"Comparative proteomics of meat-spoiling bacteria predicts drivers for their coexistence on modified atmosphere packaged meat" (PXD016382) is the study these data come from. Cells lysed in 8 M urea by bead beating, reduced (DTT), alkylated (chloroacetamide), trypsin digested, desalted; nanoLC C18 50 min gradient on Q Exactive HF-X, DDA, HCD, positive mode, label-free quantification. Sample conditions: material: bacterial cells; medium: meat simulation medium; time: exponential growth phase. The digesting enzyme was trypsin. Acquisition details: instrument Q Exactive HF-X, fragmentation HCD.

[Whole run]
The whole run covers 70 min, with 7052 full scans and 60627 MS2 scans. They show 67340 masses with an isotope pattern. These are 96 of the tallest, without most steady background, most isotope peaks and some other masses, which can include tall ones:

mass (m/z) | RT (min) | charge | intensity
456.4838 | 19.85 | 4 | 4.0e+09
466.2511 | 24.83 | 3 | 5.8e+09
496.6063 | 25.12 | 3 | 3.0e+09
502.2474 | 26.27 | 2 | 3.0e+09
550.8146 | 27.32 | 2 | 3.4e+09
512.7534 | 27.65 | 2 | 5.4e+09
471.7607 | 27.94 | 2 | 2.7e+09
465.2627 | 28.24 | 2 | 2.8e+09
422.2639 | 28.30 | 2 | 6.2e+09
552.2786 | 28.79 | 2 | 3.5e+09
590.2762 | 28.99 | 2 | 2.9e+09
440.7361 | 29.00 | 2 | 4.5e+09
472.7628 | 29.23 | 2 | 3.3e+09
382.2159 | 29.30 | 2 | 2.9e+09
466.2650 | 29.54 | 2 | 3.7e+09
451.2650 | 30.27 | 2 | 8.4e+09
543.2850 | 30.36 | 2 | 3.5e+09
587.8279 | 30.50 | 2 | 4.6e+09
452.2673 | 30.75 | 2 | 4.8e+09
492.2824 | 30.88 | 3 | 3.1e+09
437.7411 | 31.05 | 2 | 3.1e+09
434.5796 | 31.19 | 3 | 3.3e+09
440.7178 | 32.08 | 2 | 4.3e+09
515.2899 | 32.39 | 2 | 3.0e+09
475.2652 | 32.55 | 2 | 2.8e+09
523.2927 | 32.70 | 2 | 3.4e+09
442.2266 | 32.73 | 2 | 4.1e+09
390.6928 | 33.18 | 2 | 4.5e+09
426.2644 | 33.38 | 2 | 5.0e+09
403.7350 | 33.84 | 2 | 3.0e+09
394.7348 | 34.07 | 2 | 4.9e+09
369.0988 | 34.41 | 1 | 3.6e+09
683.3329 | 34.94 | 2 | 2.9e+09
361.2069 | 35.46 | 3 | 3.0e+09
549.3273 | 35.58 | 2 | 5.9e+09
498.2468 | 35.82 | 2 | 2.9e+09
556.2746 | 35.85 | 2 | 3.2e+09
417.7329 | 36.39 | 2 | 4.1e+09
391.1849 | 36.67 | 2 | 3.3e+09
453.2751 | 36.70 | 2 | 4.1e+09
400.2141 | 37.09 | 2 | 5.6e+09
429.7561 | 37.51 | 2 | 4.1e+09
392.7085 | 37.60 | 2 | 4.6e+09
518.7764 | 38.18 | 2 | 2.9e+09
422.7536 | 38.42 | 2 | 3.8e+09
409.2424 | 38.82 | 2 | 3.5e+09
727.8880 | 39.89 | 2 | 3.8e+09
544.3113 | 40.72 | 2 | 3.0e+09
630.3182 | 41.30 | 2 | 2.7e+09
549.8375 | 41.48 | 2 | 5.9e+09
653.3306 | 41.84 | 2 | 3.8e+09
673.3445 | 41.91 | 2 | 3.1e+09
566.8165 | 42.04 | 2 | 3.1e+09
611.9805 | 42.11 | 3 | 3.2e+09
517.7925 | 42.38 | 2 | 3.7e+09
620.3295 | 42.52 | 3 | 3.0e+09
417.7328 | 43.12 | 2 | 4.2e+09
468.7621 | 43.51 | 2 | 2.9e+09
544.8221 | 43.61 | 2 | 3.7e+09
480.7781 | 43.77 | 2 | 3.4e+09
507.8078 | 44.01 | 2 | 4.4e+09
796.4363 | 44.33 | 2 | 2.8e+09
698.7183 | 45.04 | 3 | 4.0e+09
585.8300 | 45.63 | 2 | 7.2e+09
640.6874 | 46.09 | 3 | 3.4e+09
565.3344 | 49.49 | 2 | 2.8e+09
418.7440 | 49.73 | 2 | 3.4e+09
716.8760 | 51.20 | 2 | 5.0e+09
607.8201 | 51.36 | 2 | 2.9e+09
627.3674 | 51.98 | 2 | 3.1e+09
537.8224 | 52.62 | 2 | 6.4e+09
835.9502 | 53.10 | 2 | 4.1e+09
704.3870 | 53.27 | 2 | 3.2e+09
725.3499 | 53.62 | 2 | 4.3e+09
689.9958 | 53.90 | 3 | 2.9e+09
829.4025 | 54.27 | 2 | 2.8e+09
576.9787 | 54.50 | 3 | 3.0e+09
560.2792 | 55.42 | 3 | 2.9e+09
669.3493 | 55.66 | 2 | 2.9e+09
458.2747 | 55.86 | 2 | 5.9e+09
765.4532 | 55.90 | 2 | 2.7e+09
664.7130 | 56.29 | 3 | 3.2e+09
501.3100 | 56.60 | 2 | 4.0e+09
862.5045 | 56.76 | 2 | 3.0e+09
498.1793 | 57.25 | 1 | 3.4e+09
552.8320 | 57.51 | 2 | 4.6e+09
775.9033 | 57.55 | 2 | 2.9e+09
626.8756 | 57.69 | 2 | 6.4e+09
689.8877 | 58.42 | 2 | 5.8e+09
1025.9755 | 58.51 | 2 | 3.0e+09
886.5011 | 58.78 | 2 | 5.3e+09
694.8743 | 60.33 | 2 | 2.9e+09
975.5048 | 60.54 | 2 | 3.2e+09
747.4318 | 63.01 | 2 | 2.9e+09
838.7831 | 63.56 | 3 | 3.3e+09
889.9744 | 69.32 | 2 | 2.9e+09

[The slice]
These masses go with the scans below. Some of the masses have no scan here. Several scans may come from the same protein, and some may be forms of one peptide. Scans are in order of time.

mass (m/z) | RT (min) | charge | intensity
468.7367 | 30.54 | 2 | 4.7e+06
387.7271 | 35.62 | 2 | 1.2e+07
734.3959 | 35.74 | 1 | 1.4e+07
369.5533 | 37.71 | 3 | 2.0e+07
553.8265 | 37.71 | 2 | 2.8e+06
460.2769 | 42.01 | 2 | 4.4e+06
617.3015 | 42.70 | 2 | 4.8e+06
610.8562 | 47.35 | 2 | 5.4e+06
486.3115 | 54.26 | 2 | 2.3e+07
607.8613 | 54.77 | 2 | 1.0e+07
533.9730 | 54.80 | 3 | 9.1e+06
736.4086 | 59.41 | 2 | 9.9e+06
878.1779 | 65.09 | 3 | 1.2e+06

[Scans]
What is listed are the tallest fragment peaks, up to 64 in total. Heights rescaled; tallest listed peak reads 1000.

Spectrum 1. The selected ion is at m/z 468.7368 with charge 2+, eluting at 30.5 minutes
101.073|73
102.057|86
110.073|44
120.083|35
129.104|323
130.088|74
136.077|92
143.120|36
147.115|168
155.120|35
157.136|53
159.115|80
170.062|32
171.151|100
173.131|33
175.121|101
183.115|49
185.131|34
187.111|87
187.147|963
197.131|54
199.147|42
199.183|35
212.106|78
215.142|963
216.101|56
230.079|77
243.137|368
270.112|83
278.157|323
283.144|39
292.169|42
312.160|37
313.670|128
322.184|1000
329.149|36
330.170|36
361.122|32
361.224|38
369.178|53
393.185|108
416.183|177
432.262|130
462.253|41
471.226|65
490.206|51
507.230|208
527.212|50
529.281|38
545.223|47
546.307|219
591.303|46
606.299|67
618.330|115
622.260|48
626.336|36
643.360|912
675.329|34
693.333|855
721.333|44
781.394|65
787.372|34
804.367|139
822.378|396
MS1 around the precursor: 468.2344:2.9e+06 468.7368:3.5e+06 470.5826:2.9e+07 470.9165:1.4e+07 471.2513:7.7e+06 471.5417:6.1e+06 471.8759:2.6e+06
Matches:
1. IESVNDMK with an M+1 precursor - 99%
Source protein: pyridoxal kinase (KII88_06275, A0AB35FZQ8)
Ion assignments:
101.073|73 "unknown"
102.057|86 "imm E"
110.073|44 "unknown"
120.083|35 "unknown"
129.104|323 "y(1)-H2O"
130.088|74 "y(1)-NH3"
136.077|92 "unknown"
143.120|36 "unknown"
147.115|168 "y(1)"
155.120|35 "unknown"
157.136|53 "unknown"
159.115|80 "unknown"
170.062|32 "unknown"
171.151|100 "unknown"
173.131|33 "unknown"
175.121|101 "unknown"
183.115|49 "unknown"
185.131|34 "unknown"
187.111|87 "unknown"
187.147|963 "unknown"
197.131|54 "unknown"
199.147|42 "unknown"
199.183|35 "unknown"
212.106|78 "unknown"
215.142|963 "a(2)"
216.101|56 "unknown"
230.079|77 "unknown"
243.137|368 "b(2)"
270.112|83 "unknown"
278.157|323 "y(2)"
283.144|39 "unknown"
292.169|42 "unknown"
312.160|37 "b(3)-H2O"
313.670|128 "unknown"
322.184|1000 "unknown"
329.149|36 "internal VND"
330.170|36 "b(3)"
361.122|32 "internal NDM"
361.224|38 "unknown"
369.178|53 "unknown"
393.185|108 "y(3)"
416.183|177 "internal SVND"
432.262|130 "unknown"
462.253|41 "unknown"
471.226|65 "unknown"
490.206|51 "y(4)-NH3"
507.230|208 "y(4)"
527.212|50 "unknown"
529.281|38 "unknown"
545.223|47 "unknown"
546.307|219 "unknown"
591.303|46 "unknown"
606.299|67 "y(5)"
618.330|115 "unknown"
622.260|48 "unknown"
626.336|36 "unknown"
643.360|912 "unknown"
675.329|34 "unknown"
693.333|855 "y(6)"
721.333|44 "unknown"
781.394|65 "unknown"
787.372|34 "unknown"
804.367|139 "y(7)-H2O"
822.378|396 "y(7)"

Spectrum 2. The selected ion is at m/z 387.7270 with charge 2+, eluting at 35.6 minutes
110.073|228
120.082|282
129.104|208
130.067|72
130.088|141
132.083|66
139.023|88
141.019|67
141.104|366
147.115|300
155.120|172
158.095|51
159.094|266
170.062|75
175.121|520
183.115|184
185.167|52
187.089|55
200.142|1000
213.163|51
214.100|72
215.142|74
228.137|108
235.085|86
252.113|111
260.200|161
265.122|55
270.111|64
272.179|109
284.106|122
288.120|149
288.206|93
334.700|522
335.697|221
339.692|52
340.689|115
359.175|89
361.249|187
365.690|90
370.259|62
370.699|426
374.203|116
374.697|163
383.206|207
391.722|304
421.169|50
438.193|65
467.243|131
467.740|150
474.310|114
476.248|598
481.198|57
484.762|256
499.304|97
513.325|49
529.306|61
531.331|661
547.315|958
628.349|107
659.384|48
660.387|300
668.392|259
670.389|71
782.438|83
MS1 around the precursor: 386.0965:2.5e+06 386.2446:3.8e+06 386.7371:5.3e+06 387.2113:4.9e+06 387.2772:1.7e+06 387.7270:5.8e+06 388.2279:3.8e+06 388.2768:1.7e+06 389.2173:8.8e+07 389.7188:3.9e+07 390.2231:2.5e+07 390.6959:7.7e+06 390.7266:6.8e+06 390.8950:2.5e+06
Matches:
1. NIADTLK - 80%
Source protein: pyridoxal kinase (KII88_06275, A0AB35FZQ8), if the peptide is right
Ion assignments:
110.073|228 "unknown"
120.082|282 "unknown"
129.104|208 "y(1)-H2O"
130.067|72 "unknown"
130.088|141 "y(1)-NH3"
132.083|66 "unknown"
139.023|88 "unknown"
141.019|67 "unknown"
141.104|366 "unknown"
147.115|300 "y(1)"
155.120|172 "unknown"
158.095|51 "unknown"
159.094|266 "unknown"
170.062|75 "unknown"
175.121|520 "unknown"
183.115|184 "unknown"
185.167|52 "unknown"
187.089|55 "unknown"
200.142|1000 "a(2)"
213.163|51 "unknown"
214.100|72 "unknown"
215.142|74 "unknown"
228.137|108 "b(2)"
235.085|86 "unknown"
252.113|111 "unknown"
260.200|161 "y(2)"
265.122|55 "unknown"
270.111|64 "internal ADT-H2O"
272.179|109 "unknown"
284.106|122 "unknown"
288.120|149 "internal ADT"
288.206|93 "unknown"
334.700|522 "unknown"
335.697|221 "unknown"
339.692|52 "unknown"
340.689|115 "unknown"
359.175|89 "unknown"
361.249|187 "y(3)"
365.690|90 "unknown"
370.259|62 "unknown"
370.699|426 "unknown"
374.203|116 "unknown"
374.697|163 "unknown"
383.206|207 "unknown"
391.722|304 "unknown"
421.169|50 "unknown"
438.193|65 "unknown"
467.243|131 "unknown"
467.740|150 "unknown"
474.310|114 "unknown"
476.248|598 "unknown"
481.198|57 "unknown"
484.762|256 "unknown"
499.304|97 "unknown"
513.325|49 "unknown"
529.306|61 "y(5)-H2O"
531.331|661 "unknown"
547.315|958 "y(5)"
628.349|107 "unknown"
659.384|48 "unknown"
660.387|300 "unknown"
668.392|259 "unknown"
670.389|71 "unknown"
782.438|83 "unknown"

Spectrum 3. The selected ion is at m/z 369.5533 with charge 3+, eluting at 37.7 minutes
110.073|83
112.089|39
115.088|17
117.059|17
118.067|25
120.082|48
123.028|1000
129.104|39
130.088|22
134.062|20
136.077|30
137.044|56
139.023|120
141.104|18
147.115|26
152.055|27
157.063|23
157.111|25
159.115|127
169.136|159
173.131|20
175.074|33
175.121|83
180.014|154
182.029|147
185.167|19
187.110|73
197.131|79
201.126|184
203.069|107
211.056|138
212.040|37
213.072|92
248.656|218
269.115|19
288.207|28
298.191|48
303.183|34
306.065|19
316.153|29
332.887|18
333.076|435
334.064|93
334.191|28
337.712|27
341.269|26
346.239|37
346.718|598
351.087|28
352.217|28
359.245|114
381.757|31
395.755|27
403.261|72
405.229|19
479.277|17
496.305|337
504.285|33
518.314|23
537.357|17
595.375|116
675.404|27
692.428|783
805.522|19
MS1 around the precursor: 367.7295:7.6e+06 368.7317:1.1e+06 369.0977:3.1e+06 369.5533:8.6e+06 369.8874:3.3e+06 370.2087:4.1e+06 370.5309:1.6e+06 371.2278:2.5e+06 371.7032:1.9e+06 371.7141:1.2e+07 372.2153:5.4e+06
Matches:
1. VSDIPVHALR - 99%
Source protein: 4-hydroxy-tetrahydrodipicolinate reductase (dapB, A0AB35FWX0)
Ion assignments:
110.073|83 "imm H"
112.089|39 "imm R-NH3"
115.088|17 "unknown"
117.059|17 "unknown"
118.067|25 "unknown"
120.082|48 "unknown"
123.028|1000 "unknown"
129.104|39 "unknown"
130.088|22 "unknown"
134.062|20 "unknown"
136.077|30 "unknown"
137.044|56 "unknown"
139.023|120 "unknown"
141.104|18 "unknown"
147.115|26 "unknown"
152.055|27 "unknown"
157.063|23 "unknown"
157.111|25 "y(1)-H2O"
159.115|127 "a(2)"
169.136|159 "internal PV-CO"
173.131|20 "unknown"
175.074|33 "internal SD-CO"
175.121|83 "y(1)"
180.014|154 "unknown"
182.029|147 "unknown"
185.167|19 "unknown"
187.110|73 "b(2)"
197.131|79 "internal PV"
201.126|184 "unknown"
203.069|107 "internal SD"
211.056|138 "unknown"
212.040|37 "unknown"
213.072|92 "unknown"
248.656|218 "y(4)^2"
269.115|19 "unknown"
288.207|28 "y(2)"
298.191|48 "y(5)^2"
303.183|34 "unknown"
306.065|19 "unknown"
316.153|29 "internal SDI"
332.887|18 "unknown"
333.076|435 "unknown"
334.064|93 "unknown"
334.191|28 "internal PVH"
337.712|27 "unknown"
341.269|26 "unknown"
346.239|37 "unknown"
346.718|598 "y(6)^2"
351.087|28 "unknown"
352.217|28 "unknown"
359.245|114 "y(3)"
381.757|31 "unknown"
395.755|27 "unknown"
403.261|72 "y(7)^2"
405.229|19 "internal PVHA"
479.277|17 "y(4)-NH3"
496.305|337 "y(4)"
504.285|33 "unknown"
518.314|23 "internal PVHAL"
537.357|17 "unknown"
595.375|116 "y(5)"
675.404|27 "y(6)-NH3"
692.428|783 "y(6)"
805.522|19 "y(7)"

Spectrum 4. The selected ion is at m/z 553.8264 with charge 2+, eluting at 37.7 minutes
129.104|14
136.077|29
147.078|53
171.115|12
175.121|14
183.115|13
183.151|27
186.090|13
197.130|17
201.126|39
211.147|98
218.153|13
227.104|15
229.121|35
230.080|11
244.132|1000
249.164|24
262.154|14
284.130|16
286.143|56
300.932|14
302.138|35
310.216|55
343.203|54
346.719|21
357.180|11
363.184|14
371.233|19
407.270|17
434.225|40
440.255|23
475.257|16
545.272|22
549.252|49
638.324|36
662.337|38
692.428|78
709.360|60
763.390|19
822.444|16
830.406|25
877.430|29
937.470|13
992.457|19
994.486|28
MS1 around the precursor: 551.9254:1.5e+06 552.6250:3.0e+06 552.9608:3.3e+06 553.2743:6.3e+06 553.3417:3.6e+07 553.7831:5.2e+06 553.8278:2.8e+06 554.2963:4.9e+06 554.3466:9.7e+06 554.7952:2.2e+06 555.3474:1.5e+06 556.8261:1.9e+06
Same neutral mass as scan 3, in a different charge state and at about the same time. Shared peaks include scan 3's y(1), y(6) and y(6)^2.
Matches:
1. VSDIPVHALR - 90%
Source protein: 4-hydroxy-tetrahydrodipicolinate reductase (dapB, A0AB35FWX0)
Ion assignments:
129.104|14 "unknown"
136.077|29 "unknown"
147.078|53 "unknown"
171.115|12 "unknown"
175.121|14 "y(1)"
183.115|13 "unknown"
183.151|27 "unknown"
186.090|13 "unknown"
197.130|17 "unknown"
201.126|39 "unknown"
211.147|98 "unknown"
218.153|13 "unknown"
227.104|15 "unknown"
229.121|35 "unknown"
230.080|11 "unknown"
244.132|1000 "unknown"
249.164|24 "unknown"
262.154|14 "unknown"
284.130|16 "unknown"
286.143|56 "unknown"
300.932|14 "unknown"
302.138|35 "b(3)"
310.216|55 "unknown"
343.203|54 "unknown"
346.719|21 "y(6)^2"
357.180|11 "unknown"
363.184|14 "unknown"
371.233|19 "unknown"
407.270|17 "unknown"
434.225|40 "unknown"
440.255|23 "unknown"
475.257|16 "unknown"
545.272|22 "unknown"
549.252|49 "unknown"
638.324|36 "unknown"
662.337|38 "unknown"
692.428|78 "y(6)"
709.360|60 "unknown"
763.390|19 "unknown"
822.444|16 "unknown"
830.406|25 "unknown"
877.430|29 "unknown"
937.470|13 "unknown"
992.457|19 "unknown"
994.486|28 "unknown"

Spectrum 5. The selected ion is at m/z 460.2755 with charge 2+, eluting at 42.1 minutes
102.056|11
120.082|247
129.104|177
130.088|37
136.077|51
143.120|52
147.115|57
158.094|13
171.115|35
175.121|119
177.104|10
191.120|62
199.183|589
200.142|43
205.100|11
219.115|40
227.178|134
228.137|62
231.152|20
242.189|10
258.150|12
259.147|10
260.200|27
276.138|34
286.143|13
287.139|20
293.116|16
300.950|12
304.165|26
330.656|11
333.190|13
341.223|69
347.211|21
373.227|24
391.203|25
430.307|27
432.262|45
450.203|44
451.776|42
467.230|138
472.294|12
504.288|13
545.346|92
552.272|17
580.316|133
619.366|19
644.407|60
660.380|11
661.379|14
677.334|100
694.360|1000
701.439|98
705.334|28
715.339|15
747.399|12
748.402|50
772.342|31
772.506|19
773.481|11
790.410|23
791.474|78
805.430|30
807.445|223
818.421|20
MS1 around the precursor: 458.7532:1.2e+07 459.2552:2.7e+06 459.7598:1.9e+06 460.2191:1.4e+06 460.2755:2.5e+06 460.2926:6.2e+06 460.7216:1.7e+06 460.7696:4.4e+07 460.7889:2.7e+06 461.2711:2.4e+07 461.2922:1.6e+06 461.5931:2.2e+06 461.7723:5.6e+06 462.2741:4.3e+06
Matches:
1. FAGVIVTGR - 99%
Source protein: Anti sigma factor C-terminal domain-containing protein (KIJ07_02505, A0ABS7V2U6)
Ion assignments:
102.056|11 "unknown"
120.082|247 "imm F"
129.104|177 "unknown"
130.088|37 "unknown"
136.077|51 "unknown"
143.120|52 "unknown"
147.115|57 "unknown"
158.094|13 "y(1)-NH3"
171.115|35 "unknown"
175.121|119 "y(1)"
177.104|10 "unknown"
191.120|62 "a(2)"
199.183|589 "unknown"
200.142|43 "unknown"
205.100|11 "unknown"
219.115|40 "b(2)"
227.178|134 "unknown"
228.137|62 "unknown"
231.152|20 "unknown"
242.189|10 "unknown"
258.150|12 "unknown"
259.147|10 "unknown"
260.200|27 "unknown"
276.138|34 "b(3)"
286.143|13 "unknown"
287.139|20 "unknown"
293.116|16 "unknown"
300.950|12 "unknown"
304.165|26 "unknown"
330.656|11 "unknown"
333.190|13 "y(3)"
341.223|69 "unknown"
347.211|21 "unknown"
373.227|24 "unknown"
391.203|25 "unknown"
430.307|27 "unknown"
432.262|45 "y(4)"
450.203|44 "unknown"
451.776|42 "unknown"
467.230|138 "unknown"
472.294|12 "unknown"
504.288|13 "unknown"
545.346|92 "y(5)"
552.272|17 "unknown"
580.316|133 "unknown"
619.366|19 "unknown"
644.407|60 "unknown"
660.380|11 "unknown"
661.379|14 "unknown"
677.334|100 "unknown"
694.360|1000 "unknown"
701.439|98 "y(7)"
705.334|28 "unknown"
715.339|15 "unknown"
747.399|12 "unknown"
748.402|50 "unknown"
772.342|31 "unknown"
772.506|19 "unknown"
773.481|11 "unknown"
790.410|23 "unknown"
791.474|78 "unknown"
805.430|30 "unknown"
807.445|223 "unknown"
818.421|20 "unknown"

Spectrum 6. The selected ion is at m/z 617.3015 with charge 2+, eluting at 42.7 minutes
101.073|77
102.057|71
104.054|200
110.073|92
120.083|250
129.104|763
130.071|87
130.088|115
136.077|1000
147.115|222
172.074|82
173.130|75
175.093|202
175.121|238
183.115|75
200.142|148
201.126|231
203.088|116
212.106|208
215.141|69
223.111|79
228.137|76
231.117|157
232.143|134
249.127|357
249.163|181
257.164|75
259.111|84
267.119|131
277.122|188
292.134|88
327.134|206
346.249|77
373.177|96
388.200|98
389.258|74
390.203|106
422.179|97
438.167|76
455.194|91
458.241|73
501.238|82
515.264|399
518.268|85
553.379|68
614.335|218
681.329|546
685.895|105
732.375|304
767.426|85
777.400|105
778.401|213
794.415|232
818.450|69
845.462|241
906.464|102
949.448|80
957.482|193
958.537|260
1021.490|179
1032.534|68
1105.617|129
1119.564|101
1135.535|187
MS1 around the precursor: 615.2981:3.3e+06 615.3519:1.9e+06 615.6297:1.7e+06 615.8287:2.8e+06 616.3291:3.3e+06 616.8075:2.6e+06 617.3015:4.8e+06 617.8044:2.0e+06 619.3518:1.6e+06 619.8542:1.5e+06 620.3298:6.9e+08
Matches:
1. EFYIYQQDK - 99%
Source protein: pyridoxal kinase (KII88_06275, A0AB35FZQ8)
Ion assignments:
101.073|77 "imm Q"
102.057|71 "a(1)"
104.054|200 "unknown"
110.073|92 "unknown"
120.083|250 "imm F"
129.104|763 "y(1)-H2O"
130.071|87 "unknown"
130.088|115 "y(1)-NH3"
136.077|1000 "imm Y"
147.115|222 "y(1)"
172.074|82 "unknown"
173.130|75 "unknown"
175.093|202 "unknown"
175.121|238 "unknown"
183.115|75 "unknown"
200.142|148 "unknown"
201.126|231 "unknown"
203.088|116 "unknown"
212.106|208 "unknown"
215.141|69 "unknown"
223.111|79 "unknown"
228.137|76 "unknown"
231.117|157 "unknown"
232.143|134 "unknown"
249.127|357 "a(2)"
249.163|181 "unknown"
257.164|75 "unknown"
259.111|84 "b(2)-H2O"
267.119|131 "unknown"
277.122|188 "b(2)"
292.134|88 "unknown"
327.134|206 "unknown"
346.249|77 "unknown"
373.177|96 "y(3)-NH3"
388.200|98 "unknown"
389.258|74 "unknown"
390.203|106 "y(3)"
422.179|97 "b(3)-H2O"
438.167|76 "unknown"
455.194|91 "unknown"
458.241|73 "unknown"
501.238|82 "y(4)-NH3"
515.264|399 "unknown"
518.268|85 "y(4)"
553.379|68 "unknown"
614.335|218 "unknown"
681.329|546 "y(5)"
685.895|105 "unknown"
732.375|304 "unknown"
767.426|85 "unknown"
777.400|105 "unknown"
778.401|213 "unknown"
794.415|232 "y(6)"
818.450|69 "unknown"
845.462|241 "unknown"
906.464|102 "unknown"
949.448|80 "unknown"
957.482|193 "y(7)"
958.537|260 "unknown"
1021.490|179 "unknown"
1032.534|68 "unknown"
1105.617|129 "unknown"
1119.564|101 "unknown"
1135.535|187 "unknown"
Apparently also in the isolation window: KFILGTDNIGR, charge 2, m/z 617.36; its peaks: 175.121 is y(1) | 232.143 is y(2) | 389.258 is b(3) | 732.375 is y(7) | 845.462 is y(8) | 1105.617 is y(10)

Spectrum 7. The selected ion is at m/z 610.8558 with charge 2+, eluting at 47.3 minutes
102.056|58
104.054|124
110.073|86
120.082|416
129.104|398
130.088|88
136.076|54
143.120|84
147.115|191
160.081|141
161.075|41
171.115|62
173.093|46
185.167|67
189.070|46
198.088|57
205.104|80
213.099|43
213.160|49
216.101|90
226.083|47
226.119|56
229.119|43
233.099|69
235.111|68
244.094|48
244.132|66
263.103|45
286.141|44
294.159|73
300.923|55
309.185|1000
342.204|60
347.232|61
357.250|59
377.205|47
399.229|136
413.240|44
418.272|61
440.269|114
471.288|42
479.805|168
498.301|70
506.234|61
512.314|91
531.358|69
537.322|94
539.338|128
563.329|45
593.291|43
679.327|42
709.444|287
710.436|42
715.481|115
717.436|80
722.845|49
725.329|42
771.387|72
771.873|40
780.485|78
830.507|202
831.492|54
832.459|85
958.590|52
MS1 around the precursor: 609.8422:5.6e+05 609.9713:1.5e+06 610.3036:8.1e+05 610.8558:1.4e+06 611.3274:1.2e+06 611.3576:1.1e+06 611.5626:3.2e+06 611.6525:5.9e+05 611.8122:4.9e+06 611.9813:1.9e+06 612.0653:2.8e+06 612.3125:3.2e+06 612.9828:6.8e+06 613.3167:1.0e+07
Matches:
1. GVIEQYLATVK - 85%
Ion assignments:
102.056|58 "imm E"
104.054|124 "unknown"
110.073|86 "unknown"
120.082|416 "unknown"
129.104|398 "a(2)"
130.088|88 "y(1)-NH3"
136.076|54 "imm Y"
143.120|84 "unknown"
147.115|191 "y(1)"
160.081|141 "unknown"
161.075|41 "unknown"
171.115|62 "unknown"
173.093|46 "unknown"
185.167|67 "unknown"
189.070|46 "unknown"
198.088|57 "unknown"
205.104|80 "unknown"
213.099|43 "unknown"
213.160|49 "unknown"
216.101|90 "unknown"
226.083|47 "unknown"
226.119|56 "unknown"
229.119|43 "unknown"
233.099|69 "unknown"
235.111|68 "unknown"
244.094|48 "unknown"
244.132|66 "unknown"
263.103|45 "unknown"
286.141|44 "unknown"
294.159|73 "unknown"
300.923|55 "unknown"
309.185|1000 "unknown"
342.204|60 "unknown"
347.232|61 "y(3)"
357.250|59 "unknown"
377.205|47 "unknown"
399.229|136 "b(4)"
413.240|44 "unknown"
418.272|61 "y(4)"
440.269|114 "unknown"
471.288|42 "unknown"
479.805|168 "unknown"
498.301|70 "unknown"
506.234|61 "unknown"
512.314|91 "unknown"
531.358|69 "y(5)"
537.322|94 "unknown"
539.338|128 "unknown"
563.329|45 "unknown"
593.291|43 "unknown"
679.327|42 "unknown"
709.444|287 "unknown"
710.436|42 "unknown"
715.481|115 "unknown"
717.436|80 "unknown"
722.845|49 "unknown"
725.329|42 "unknown"
771.387|72 "unknown"
771.873|40 "unknown"
780.485|78 "unknown"
830.507|202 "unknown"
831.492|54 "unknown"
832.459|85 "unknown"
958.590|52 "unknown"
Apparently also in the isolation window: MTNESLYHTEIENTAGLVGHVK, charge 4, m/z 611.56; its peaks: 233.099 is b(2) | 440.269 is y(4) | 539.338 is y(5) | 709.444 is y(7) | 780.485 is y(8)

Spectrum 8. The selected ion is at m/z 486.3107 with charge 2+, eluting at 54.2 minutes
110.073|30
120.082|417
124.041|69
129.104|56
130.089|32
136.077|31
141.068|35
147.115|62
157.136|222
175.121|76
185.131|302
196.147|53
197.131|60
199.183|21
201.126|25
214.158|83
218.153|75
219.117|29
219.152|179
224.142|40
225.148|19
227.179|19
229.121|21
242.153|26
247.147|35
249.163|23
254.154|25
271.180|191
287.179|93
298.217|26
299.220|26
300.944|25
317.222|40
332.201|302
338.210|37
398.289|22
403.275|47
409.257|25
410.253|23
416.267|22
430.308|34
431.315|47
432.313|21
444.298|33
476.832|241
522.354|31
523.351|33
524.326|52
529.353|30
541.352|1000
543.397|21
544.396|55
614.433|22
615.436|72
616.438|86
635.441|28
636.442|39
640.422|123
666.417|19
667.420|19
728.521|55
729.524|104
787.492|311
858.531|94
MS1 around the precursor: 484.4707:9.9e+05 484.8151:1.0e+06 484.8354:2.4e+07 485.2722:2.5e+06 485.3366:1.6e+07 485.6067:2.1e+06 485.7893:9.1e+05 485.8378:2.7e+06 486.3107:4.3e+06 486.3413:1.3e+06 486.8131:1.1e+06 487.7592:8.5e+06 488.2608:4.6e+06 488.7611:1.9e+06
Matches:
1. LAFVPGVLR - 99%
Source protein: 4-hydroxy-tetrahydrodipicolinate reductase (dapB, A0AB35FWX0)
Ion assignments:
110.073|30 "unknown"
120.082|417 "imm F"
124.041|69 "unknown"
129.104|56 "unknown"
130.089|32 "unknown"
136.077|31 "unknown"
141.068|35 "unknown"
147.115|62 "unknown"
157.136|222 "a(2)"
175.121|76 "y(1)"
185.131|302 "b(2)"
196.147|53 "unknown"
197.131|60 "internal VP"
199.183|21 "unknown"
201.126|25 "unknown"
214.158|83 "unknown"
218.153|75 "unknown"
219.117|29 "internal AF"
219.152|179 "internal FV-CO"
224.142|40 "unknown"
225.148|19 "unknown"
227.179|19 "unknown"
229.121|21 "unknown"
242.153|26 "unknown"
247.147|35 "internal FV"
249.163|23 "unknown"
254.154|25 "internal VPG"
271.180|191 "y(5)^2"
287.179|93 "unknown"
298.217|26 "unknown"
299.220|26 "unknown"
300.944|25 "unknown"
317.222|40 "unknown"
332.201|302 "b(3)"
338.210|37 "unknown"
398.289|22 "unknown"
403.275|47 "unknown"
409.257|25 "unknown"
410.253|23 "unknown"
416.267|22 "unknown"
430.308|34 "unknown"
431.315|47 "unknown"
432.313|21 "unknown"
444.298|33 "y(4)"
476.832|241 "unknown"
522.354|31 "unknown"
523.351|33 "unknown"
524.326|52 "y(5)-NH3"
529.353|30 "unknown"
541.352|1000 "y(5)"
543.397|21 "unknown"
544.396|55 "unknown"
614.433|22 "unknown"
615.436|72 "unknown"
616.438|86 "unknown"
635.441|28 "unknown"
636.442|39 "unknown"
640.422|123 "y(6)"
666.417|19 "unknown"
667.420|19 "unknown"
728.521|55 "unknown"
729.524|104 "unknown"
787.492|311 "y(7)"
858.531|94 "y(8)"
Apparently also in the isolation window: QLLAIIVAK, charge 2, m/z 484.84; its peaks: 147.115 is y(1) | 218.153 is y(2) | 242.153 is b(2) | 317.222 is y(3) | 430.308 is y(4) | 543.397 is y(5) | 614.433 is y(6)

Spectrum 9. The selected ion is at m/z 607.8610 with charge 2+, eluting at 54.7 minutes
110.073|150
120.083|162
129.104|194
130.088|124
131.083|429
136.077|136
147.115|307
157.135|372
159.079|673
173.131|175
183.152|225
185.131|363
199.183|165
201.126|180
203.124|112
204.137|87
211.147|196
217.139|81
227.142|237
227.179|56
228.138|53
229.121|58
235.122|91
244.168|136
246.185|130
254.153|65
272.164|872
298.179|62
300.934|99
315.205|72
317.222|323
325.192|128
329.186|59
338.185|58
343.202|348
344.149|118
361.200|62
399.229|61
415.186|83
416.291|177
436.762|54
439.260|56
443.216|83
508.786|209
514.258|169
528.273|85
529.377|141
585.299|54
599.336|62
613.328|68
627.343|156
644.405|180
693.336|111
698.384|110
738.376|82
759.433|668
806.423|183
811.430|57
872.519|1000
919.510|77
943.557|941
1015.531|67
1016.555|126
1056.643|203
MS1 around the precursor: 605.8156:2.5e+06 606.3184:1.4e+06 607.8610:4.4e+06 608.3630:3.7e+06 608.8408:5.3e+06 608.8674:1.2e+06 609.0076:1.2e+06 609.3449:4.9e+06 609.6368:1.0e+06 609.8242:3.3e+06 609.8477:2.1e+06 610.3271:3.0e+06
Matches:
1. SALALDDIVAVK - 99%
Source protein: pyridoxal kinase (KII88_06275, A0AB35FZQ8)
Ion assignments:
110.073|150 "unknown"
120.083|162 "unknown"
129.104|194 "y(1)-H2O"
130.088|124 "y(1)-NH3"
131.083|429 "a(2)"
136.077|136 "unknown"
147.115|307 "y(1)"
157.135|372 "internal AL-CO"
159.079|673 "b(2)"
173.131|175 "unknown"
183.152|225 "unknown"
185.131|363 "internal AL"
199.183|165 "unknown"
201.126|180 "internal LD-CO"
203.124|112 "unknown"
204.137|87 "unknown"
211.147|196 "unknown"
217.139|81 "unknown"
227.142|237 "unknown"
227.179|56 "unknown"
228.138|53 "unknown"
229.121|58 "internal LD"
235.122|91 "unknown"
244.168|136 "a(3)"
246.185|130 "y(2)"
254.153|65 "b(3)-H2O"
272.164|872 "b(3)"
298.179|62 "unknown"
300.934|99 "unknown"
315.205|72 "a(4)"
317.222|323 "y(3)"
325.192|128 "b(4)-H2O"
329.186|59 "unknown"
338.185|58 "unknown"
343.202|348 "b(4)"
344.149|118 "internal LDD"
361.200|62 "unknown"
399.229|61 "internal DIVA"
415.186|83 "internal ALDD"
416.291|177 "y(4)"
436.762|54 "y(8)^2"
439.260|56 "unknown"
443.216|83 "internal DDIV"
508.786|209 "unknown"
514.258|169 "unknown"
528.273|85 "unknown"
529.377|141 "y(5)"
585.299|54 "unknown"
599.336|62 "unknown"
613.328|68 "unknown"
627.343|156 "unknown"
644.405|180 "y(6)"
693.336|111 "unknown"
698.384|110 "unknown"
738.376|82 "unknown"
759.433|668 "y(7)"
806.423|183 "unknown"
811.430|57 "unknown"
872.519|1000 "y(8)"
919.510|77 "unknown"
943.557|941 "y(9)"
1015.531|67 "unknown"
1016.555|126 "unknown"
1056.643|203 "y(10)"

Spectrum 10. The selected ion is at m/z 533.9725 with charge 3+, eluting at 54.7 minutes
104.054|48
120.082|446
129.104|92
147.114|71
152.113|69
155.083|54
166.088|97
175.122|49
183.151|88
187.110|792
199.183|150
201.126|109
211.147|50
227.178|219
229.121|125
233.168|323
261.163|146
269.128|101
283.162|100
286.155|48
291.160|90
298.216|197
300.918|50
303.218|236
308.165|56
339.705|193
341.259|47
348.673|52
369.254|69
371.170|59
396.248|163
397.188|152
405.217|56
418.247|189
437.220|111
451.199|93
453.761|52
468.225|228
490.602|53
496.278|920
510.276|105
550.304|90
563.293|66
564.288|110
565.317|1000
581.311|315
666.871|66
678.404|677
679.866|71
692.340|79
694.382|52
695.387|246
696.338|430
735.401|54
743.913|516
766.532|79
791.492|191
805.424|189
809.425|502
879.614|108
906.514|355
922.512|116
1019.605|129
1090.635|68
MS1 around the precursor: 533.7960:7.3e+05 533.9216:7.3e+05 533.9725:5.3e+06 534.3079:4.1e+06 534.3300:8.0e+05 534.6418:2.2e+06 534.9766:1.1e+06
Matches:
1. IPGNQAIDILFDRK - 99%
Source protein: pyridoxal kinase (KII88_06275, A0AB35FZQ8)
Ion assignments:
104.054|48 "unknown"
120.082|446 "imm F"
129.104|92 "y(1)-H2O"
147.114|71 "y(1)"
152.113|69 "y(2)^2"
155.083|54 "internal PG"
166.088|97 "unknown"
175.122|49 "unknown"
183.151|88 "a(2)"
187.110|792 "unknown"
199.183|150 "internal IL-CO"
201.126|109 "internal ID-CO"
211.147|50 "b(2)"
227.178|219 "internal IL"
229.121|125 "internal ID"
233.168|323 "internal LF-CO"
261.163|146 "internal LF"
269.128|101 "internal PGN"
283.162|100 "y(4)^2"
286.155|48 "unknown"
291.160|90 "unknown"
298.216|197 "unknown"
300.918|50 "unknown"
303.218|236 "y(2)"
308.165|56 "unknown"
339.705|193 "y(5)^2"
341.259|47 "unknown"
348.673|52 "unknown"
369.254|69 "unknown"
371.170|59 "internal GNQA"
396.248|163 "y(6)^2"
397.188|152 "internal PGNQ"
405.217|56 "unknown"
418.247|189 "y(3)"
437.220|111 "unknown"
451.199|93 "unknown"
453.761|52 "y(7)^2"
468.225|228 "internal PGNQA"
490.602|53 "unknown"
496.278|920 "y(13)^3"
510.276|105 "b(5)"
550.304|90 "unknown"
563.293|66 "unknown"
564.288|110 "b(6)-NH3"
565.317|1000 "y(4)"
581.311|315 "b(6)"
666.871|66 "y(11)^2"
678.404|677 "y(5)"
679.866|71 "unknown"
692.340|79 "unknown"
694.382|52 "unknown"
695.387|246 "y(12)^2"
696.338|430 "unknown"
735.401|54 "y(13)-NH3^2"
743.913|516 "y(13)^2"
766.532|79 "unknown"
791.492|191 "y(6)"
805.424|189 "unknown"
809.425|502 "b(8)"
879.614|108 "unknown"
906.514|355 "y(7)"
922.512|116 "b(9)"
1019.605|129 "y(8)"
1090.635|68 "y(9)"

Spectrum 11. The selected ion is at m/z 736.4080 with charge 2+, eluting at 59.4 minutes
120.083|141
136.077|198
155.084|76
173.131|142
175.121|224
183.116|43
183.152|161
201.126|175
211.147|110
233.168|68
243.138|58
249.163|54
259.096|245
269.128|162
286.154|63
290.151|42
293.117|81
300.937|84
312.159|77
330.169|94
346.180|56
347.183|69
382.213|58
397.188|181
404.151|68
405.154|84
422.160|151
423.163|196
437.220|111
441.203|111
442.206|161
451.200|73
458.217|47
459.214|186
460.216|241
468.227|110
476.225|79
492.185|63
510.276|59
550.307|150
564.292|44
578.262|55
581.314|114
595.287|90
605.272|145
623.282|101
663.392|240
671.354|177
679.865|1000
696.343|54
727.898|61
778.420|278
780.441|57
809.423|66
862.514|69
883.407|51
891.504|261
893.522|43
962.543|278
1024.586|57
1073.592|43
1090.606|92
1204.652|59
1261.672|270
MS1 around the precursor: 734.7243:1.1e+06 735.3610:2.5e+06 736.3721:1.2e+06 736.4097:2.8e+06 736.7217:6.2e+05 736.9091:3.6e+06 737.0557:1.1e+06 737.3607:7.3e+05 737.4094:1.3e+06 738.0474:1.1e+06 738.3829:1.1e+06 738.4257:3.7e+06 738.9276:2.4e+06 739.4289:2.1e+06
Relative to scan 10, the neutral mass is about 128.09 Da lighter. Shared peaks include that scan's b(2), b(5), b(6) and b(8). Shifted by that mass: scan 10's y(2) to 175.121 (y(1) here), y(3) to 290.151 (y(2) here), y(4) to 437.220 (y(3) here), y(5) to 550.307 (y(4) here), y(6) to 663.392 (y(5) here).
Matches:
1. IPGNQAIDILFDR - 99%
Source protein: pyridoxal kinase (KII88_06275, A0AB35FZQ8)
Ion assignments:
120.083|141 "imm F"
136.077|198 "unknown"
155.084|76 "internal PG"
173.131|142 "unknown"
175.121|224 "y(1)"
183.116|43 "unknown"
183.152|161 "a(2)"
201.126|175 "unknown"
211.147|110 "b(2)"
233.168|68 "unknown"
243.138|58 "unknown"
249.163|54 "unknown"
259.096|245 "unknown"
269.128|162 "internal PGN"
286.154|63 "unknown"
290.151|42 "y(2)"
293.117|81 "unknown"
300.937|84 "unknown"
312.159|77 "unknown"
330.169|94 "unknown"
346.180|56 "unknown"
347.183|69 "unknown"
382.213|58 "b(4)"
397.188|181 "internal PGNQ"
404.151|68 "unknown"
405.154|84 "unknown"
422.160|151 "unknown"
423.163|196 "unknown"
437.220|111 "y(3)"
441.203|111 "unknown"
442.206|161 "unknown"
451.200|73 "unknown"
458.217|47 "unknown"
459.214|186 "unknown"
460.216|241 "unknown"
468.227|110 "internal PGNQA"
476.225|79 "unknown"
492.185|63 "unknown"
510.276|59 "b(5)"
550.307|150 "y(4)"
564.292|44 "unknown"
578.262|55 "unknown"
581.314|114 "b(6)"
595.287|90 "unknown"
605.272|145 "unknown"
623.282|101 "unknown"
663.392|240 "y(5)"
671.354|177 "y(12)-NH3^2"
679.865|1000 "y(12)^2"
696.343|54 "unknown"
727.898|61 "p-NH3^2"
778.420|278 "y(6)"
780.441|57 "unknown"
809.423|66 "b(8)"
862.514|69 "unknown"
883.407|51 "unknown"
891.504|261 "y(7)"
893.522|43 "unknown"
962.543|278 "y(8)"
1024.586|57 "unknown"
1073.592|43 "unknown"
1090.606|92 "y(9)"
1204.652|59 "y(10)"
1261.672|270 "y(11)"

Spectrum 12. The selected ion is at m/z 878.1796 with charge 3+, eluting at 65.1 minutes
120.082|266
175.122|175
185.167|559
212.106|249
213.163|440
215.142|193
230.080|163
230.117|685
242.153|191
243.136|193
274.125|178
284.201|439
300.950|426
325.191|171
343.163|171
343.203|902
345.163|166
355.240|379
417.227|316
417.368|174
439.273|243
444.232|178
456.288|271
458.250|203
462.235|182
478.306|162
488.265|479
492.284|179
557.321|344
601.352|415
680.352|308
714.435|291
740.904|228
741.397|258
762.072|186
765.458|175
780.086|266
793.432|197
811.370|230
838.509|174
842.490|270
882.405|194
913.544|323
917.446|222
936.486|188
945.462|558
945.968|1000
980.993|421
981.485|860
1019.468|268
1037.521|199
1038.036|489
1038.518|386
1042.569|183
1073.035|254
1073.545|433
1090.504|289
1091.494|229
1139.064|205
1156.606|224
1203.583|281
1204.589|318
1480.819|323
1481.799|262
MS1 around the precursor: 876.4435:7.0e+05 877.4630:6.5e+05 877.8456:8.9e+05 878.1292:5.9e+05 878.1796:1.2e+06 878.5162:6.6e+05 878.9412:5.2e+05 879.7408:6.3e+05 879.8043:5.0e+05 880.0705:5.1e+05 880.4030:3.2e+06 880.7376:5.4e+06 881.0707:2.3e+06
Matches:
1. TQLLPLATIVTPNLNEAQILANQR with an M+1 precursor - 95%
Source protein: pyridoxal kinase (KII88_06275, A0AB35FZQ8)
Ion assignments:
120.082|266 "unknown"
175.122|175 "y(1)"
185.167|559 "unknown"
212.106|249 "b(2)-H2O"
213.163|440 "unknown"
215.142|193 "unknown"
230.080|163 "unknown"
230.117|685 "b(2)"
242.153|191 "unknown"
243.136|193 "unknown"
274.125|178 "unknown"
284.201|439 "unknown"
300.950|426 "unknown"
325.191|171 "b(3)-H2O"
343.163|171 "unknown"
343.203|902 "b(3)"
345.163|166 "unknown"
355.240|379 "internal QLL"
417.227|316 "y(3)"
417.368|174 "unknown"
439.273|243 "unknown"
444.232|178 "unknown"
456.288|271 "b(4)"
458.250|203 "unknown"
462.235|182 "unknown"
478.306|162 "unknown"
488.265|479 "y(4)"
492.284|179 "unknown"
557.321|344 "unknown"
601.352|415 "y(5)"
680.352|308 "unknown"
714.435|291 "y(6)"
740.904|228 "y(13)^2"
741.397|258 "unknown"
762.072|186 "unknown"
765.458|175 "unknown"
780.086|266 "unknown"
793.432|197 "unknown"
811.370|230 "unknown"
838.509|174 "b(8)"
842.490|270 "y(7)"
882.405|194 "unknown"
913.544|323 "y(8)"
917.446|222 "unknown"
936.486|188 "unknown"
945.462|558 "unknown"
945.968|1000 "unknown"
980.993|421 "unknown"
981.485|860 "unknown"
1019.468|268 "unknown"
1037.521|199 "unknown"
1038.036|489 "unknown"
1038.518|386 "unknown"
1042.569|183 "y(9)"
1073.035|254 "unknown"
1073.545|433 "unknown"
1090.504|289 "unknown"
1091.494|229 "unknown"
1139.064|205 "unknown"
1156.606|224 "y(10)"
1203.583|281 "unknown"
1204.589|318 "unknown"
1480.819|323 "y(13)"
1481.799|262 "unknown"

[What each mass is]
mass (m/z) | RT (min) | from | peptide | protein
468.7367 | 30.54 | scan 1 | IESVNDMK with an M+1 precursor | pyridoxal kinase (A0AB35FZQ8)
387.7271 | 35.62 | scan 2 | NIADTLK (uncertain) | pyridoxal kinase (A0AB35FZQ8), if the peptide is right
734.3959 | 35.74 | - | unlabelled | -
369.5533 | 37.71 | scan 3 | VSDIPVHALR | dapB
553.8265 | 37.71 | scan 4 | VSDIPVHALR | dapB
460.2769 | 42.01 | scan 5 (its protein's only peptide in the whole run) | FAGVIVTGR | Anti sigma factor C-terminal domain-containing protein (A0ABS7V2U6) (rests on one peptide)
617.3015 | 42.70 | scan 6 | EFYIYQQDK | pyridoxal kinase (A0AB35FZQ8)
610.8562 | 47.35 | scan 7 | GVIEQYLATVK | -
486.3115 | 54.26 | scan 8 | LAFVPGVLR | dapB
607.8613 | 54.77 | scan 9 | SALALDDIVAVK | pyridoxal kinase (A0AB35FZQ8)
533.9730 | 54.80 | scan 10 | IPGNQAIDILFDRK | pyridoxal kinase (A0AB35FZQ8)
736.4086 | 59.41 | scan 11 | IPGNQAIDILFDR | pyridoxal kinase (A0AB35FZQ8)
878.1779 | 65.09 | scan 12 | TQLLPLATIVTPNLNEAQILANQR with an M+1 precursor | pyridoxal kinase (A0AB35FZQ8)

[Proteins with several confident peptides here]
- Scans 1, 6, 9, 10, 11 and 12: 6 peptides of pyridoxal kinase (KII88_06275, A0AB35FZQ8). These scans cover residues 64-75, 124-155 and 177-199 of its 271 residues. Scan 2 may belong here too.
- Scans 3, 4 and 8: 2 peptides of 4-hydroxy-tetrahydrodipicolinate reductase (dapB, A0AB35FWX0). These scans cover residues 176-185 and 214-222 of its 241 residues.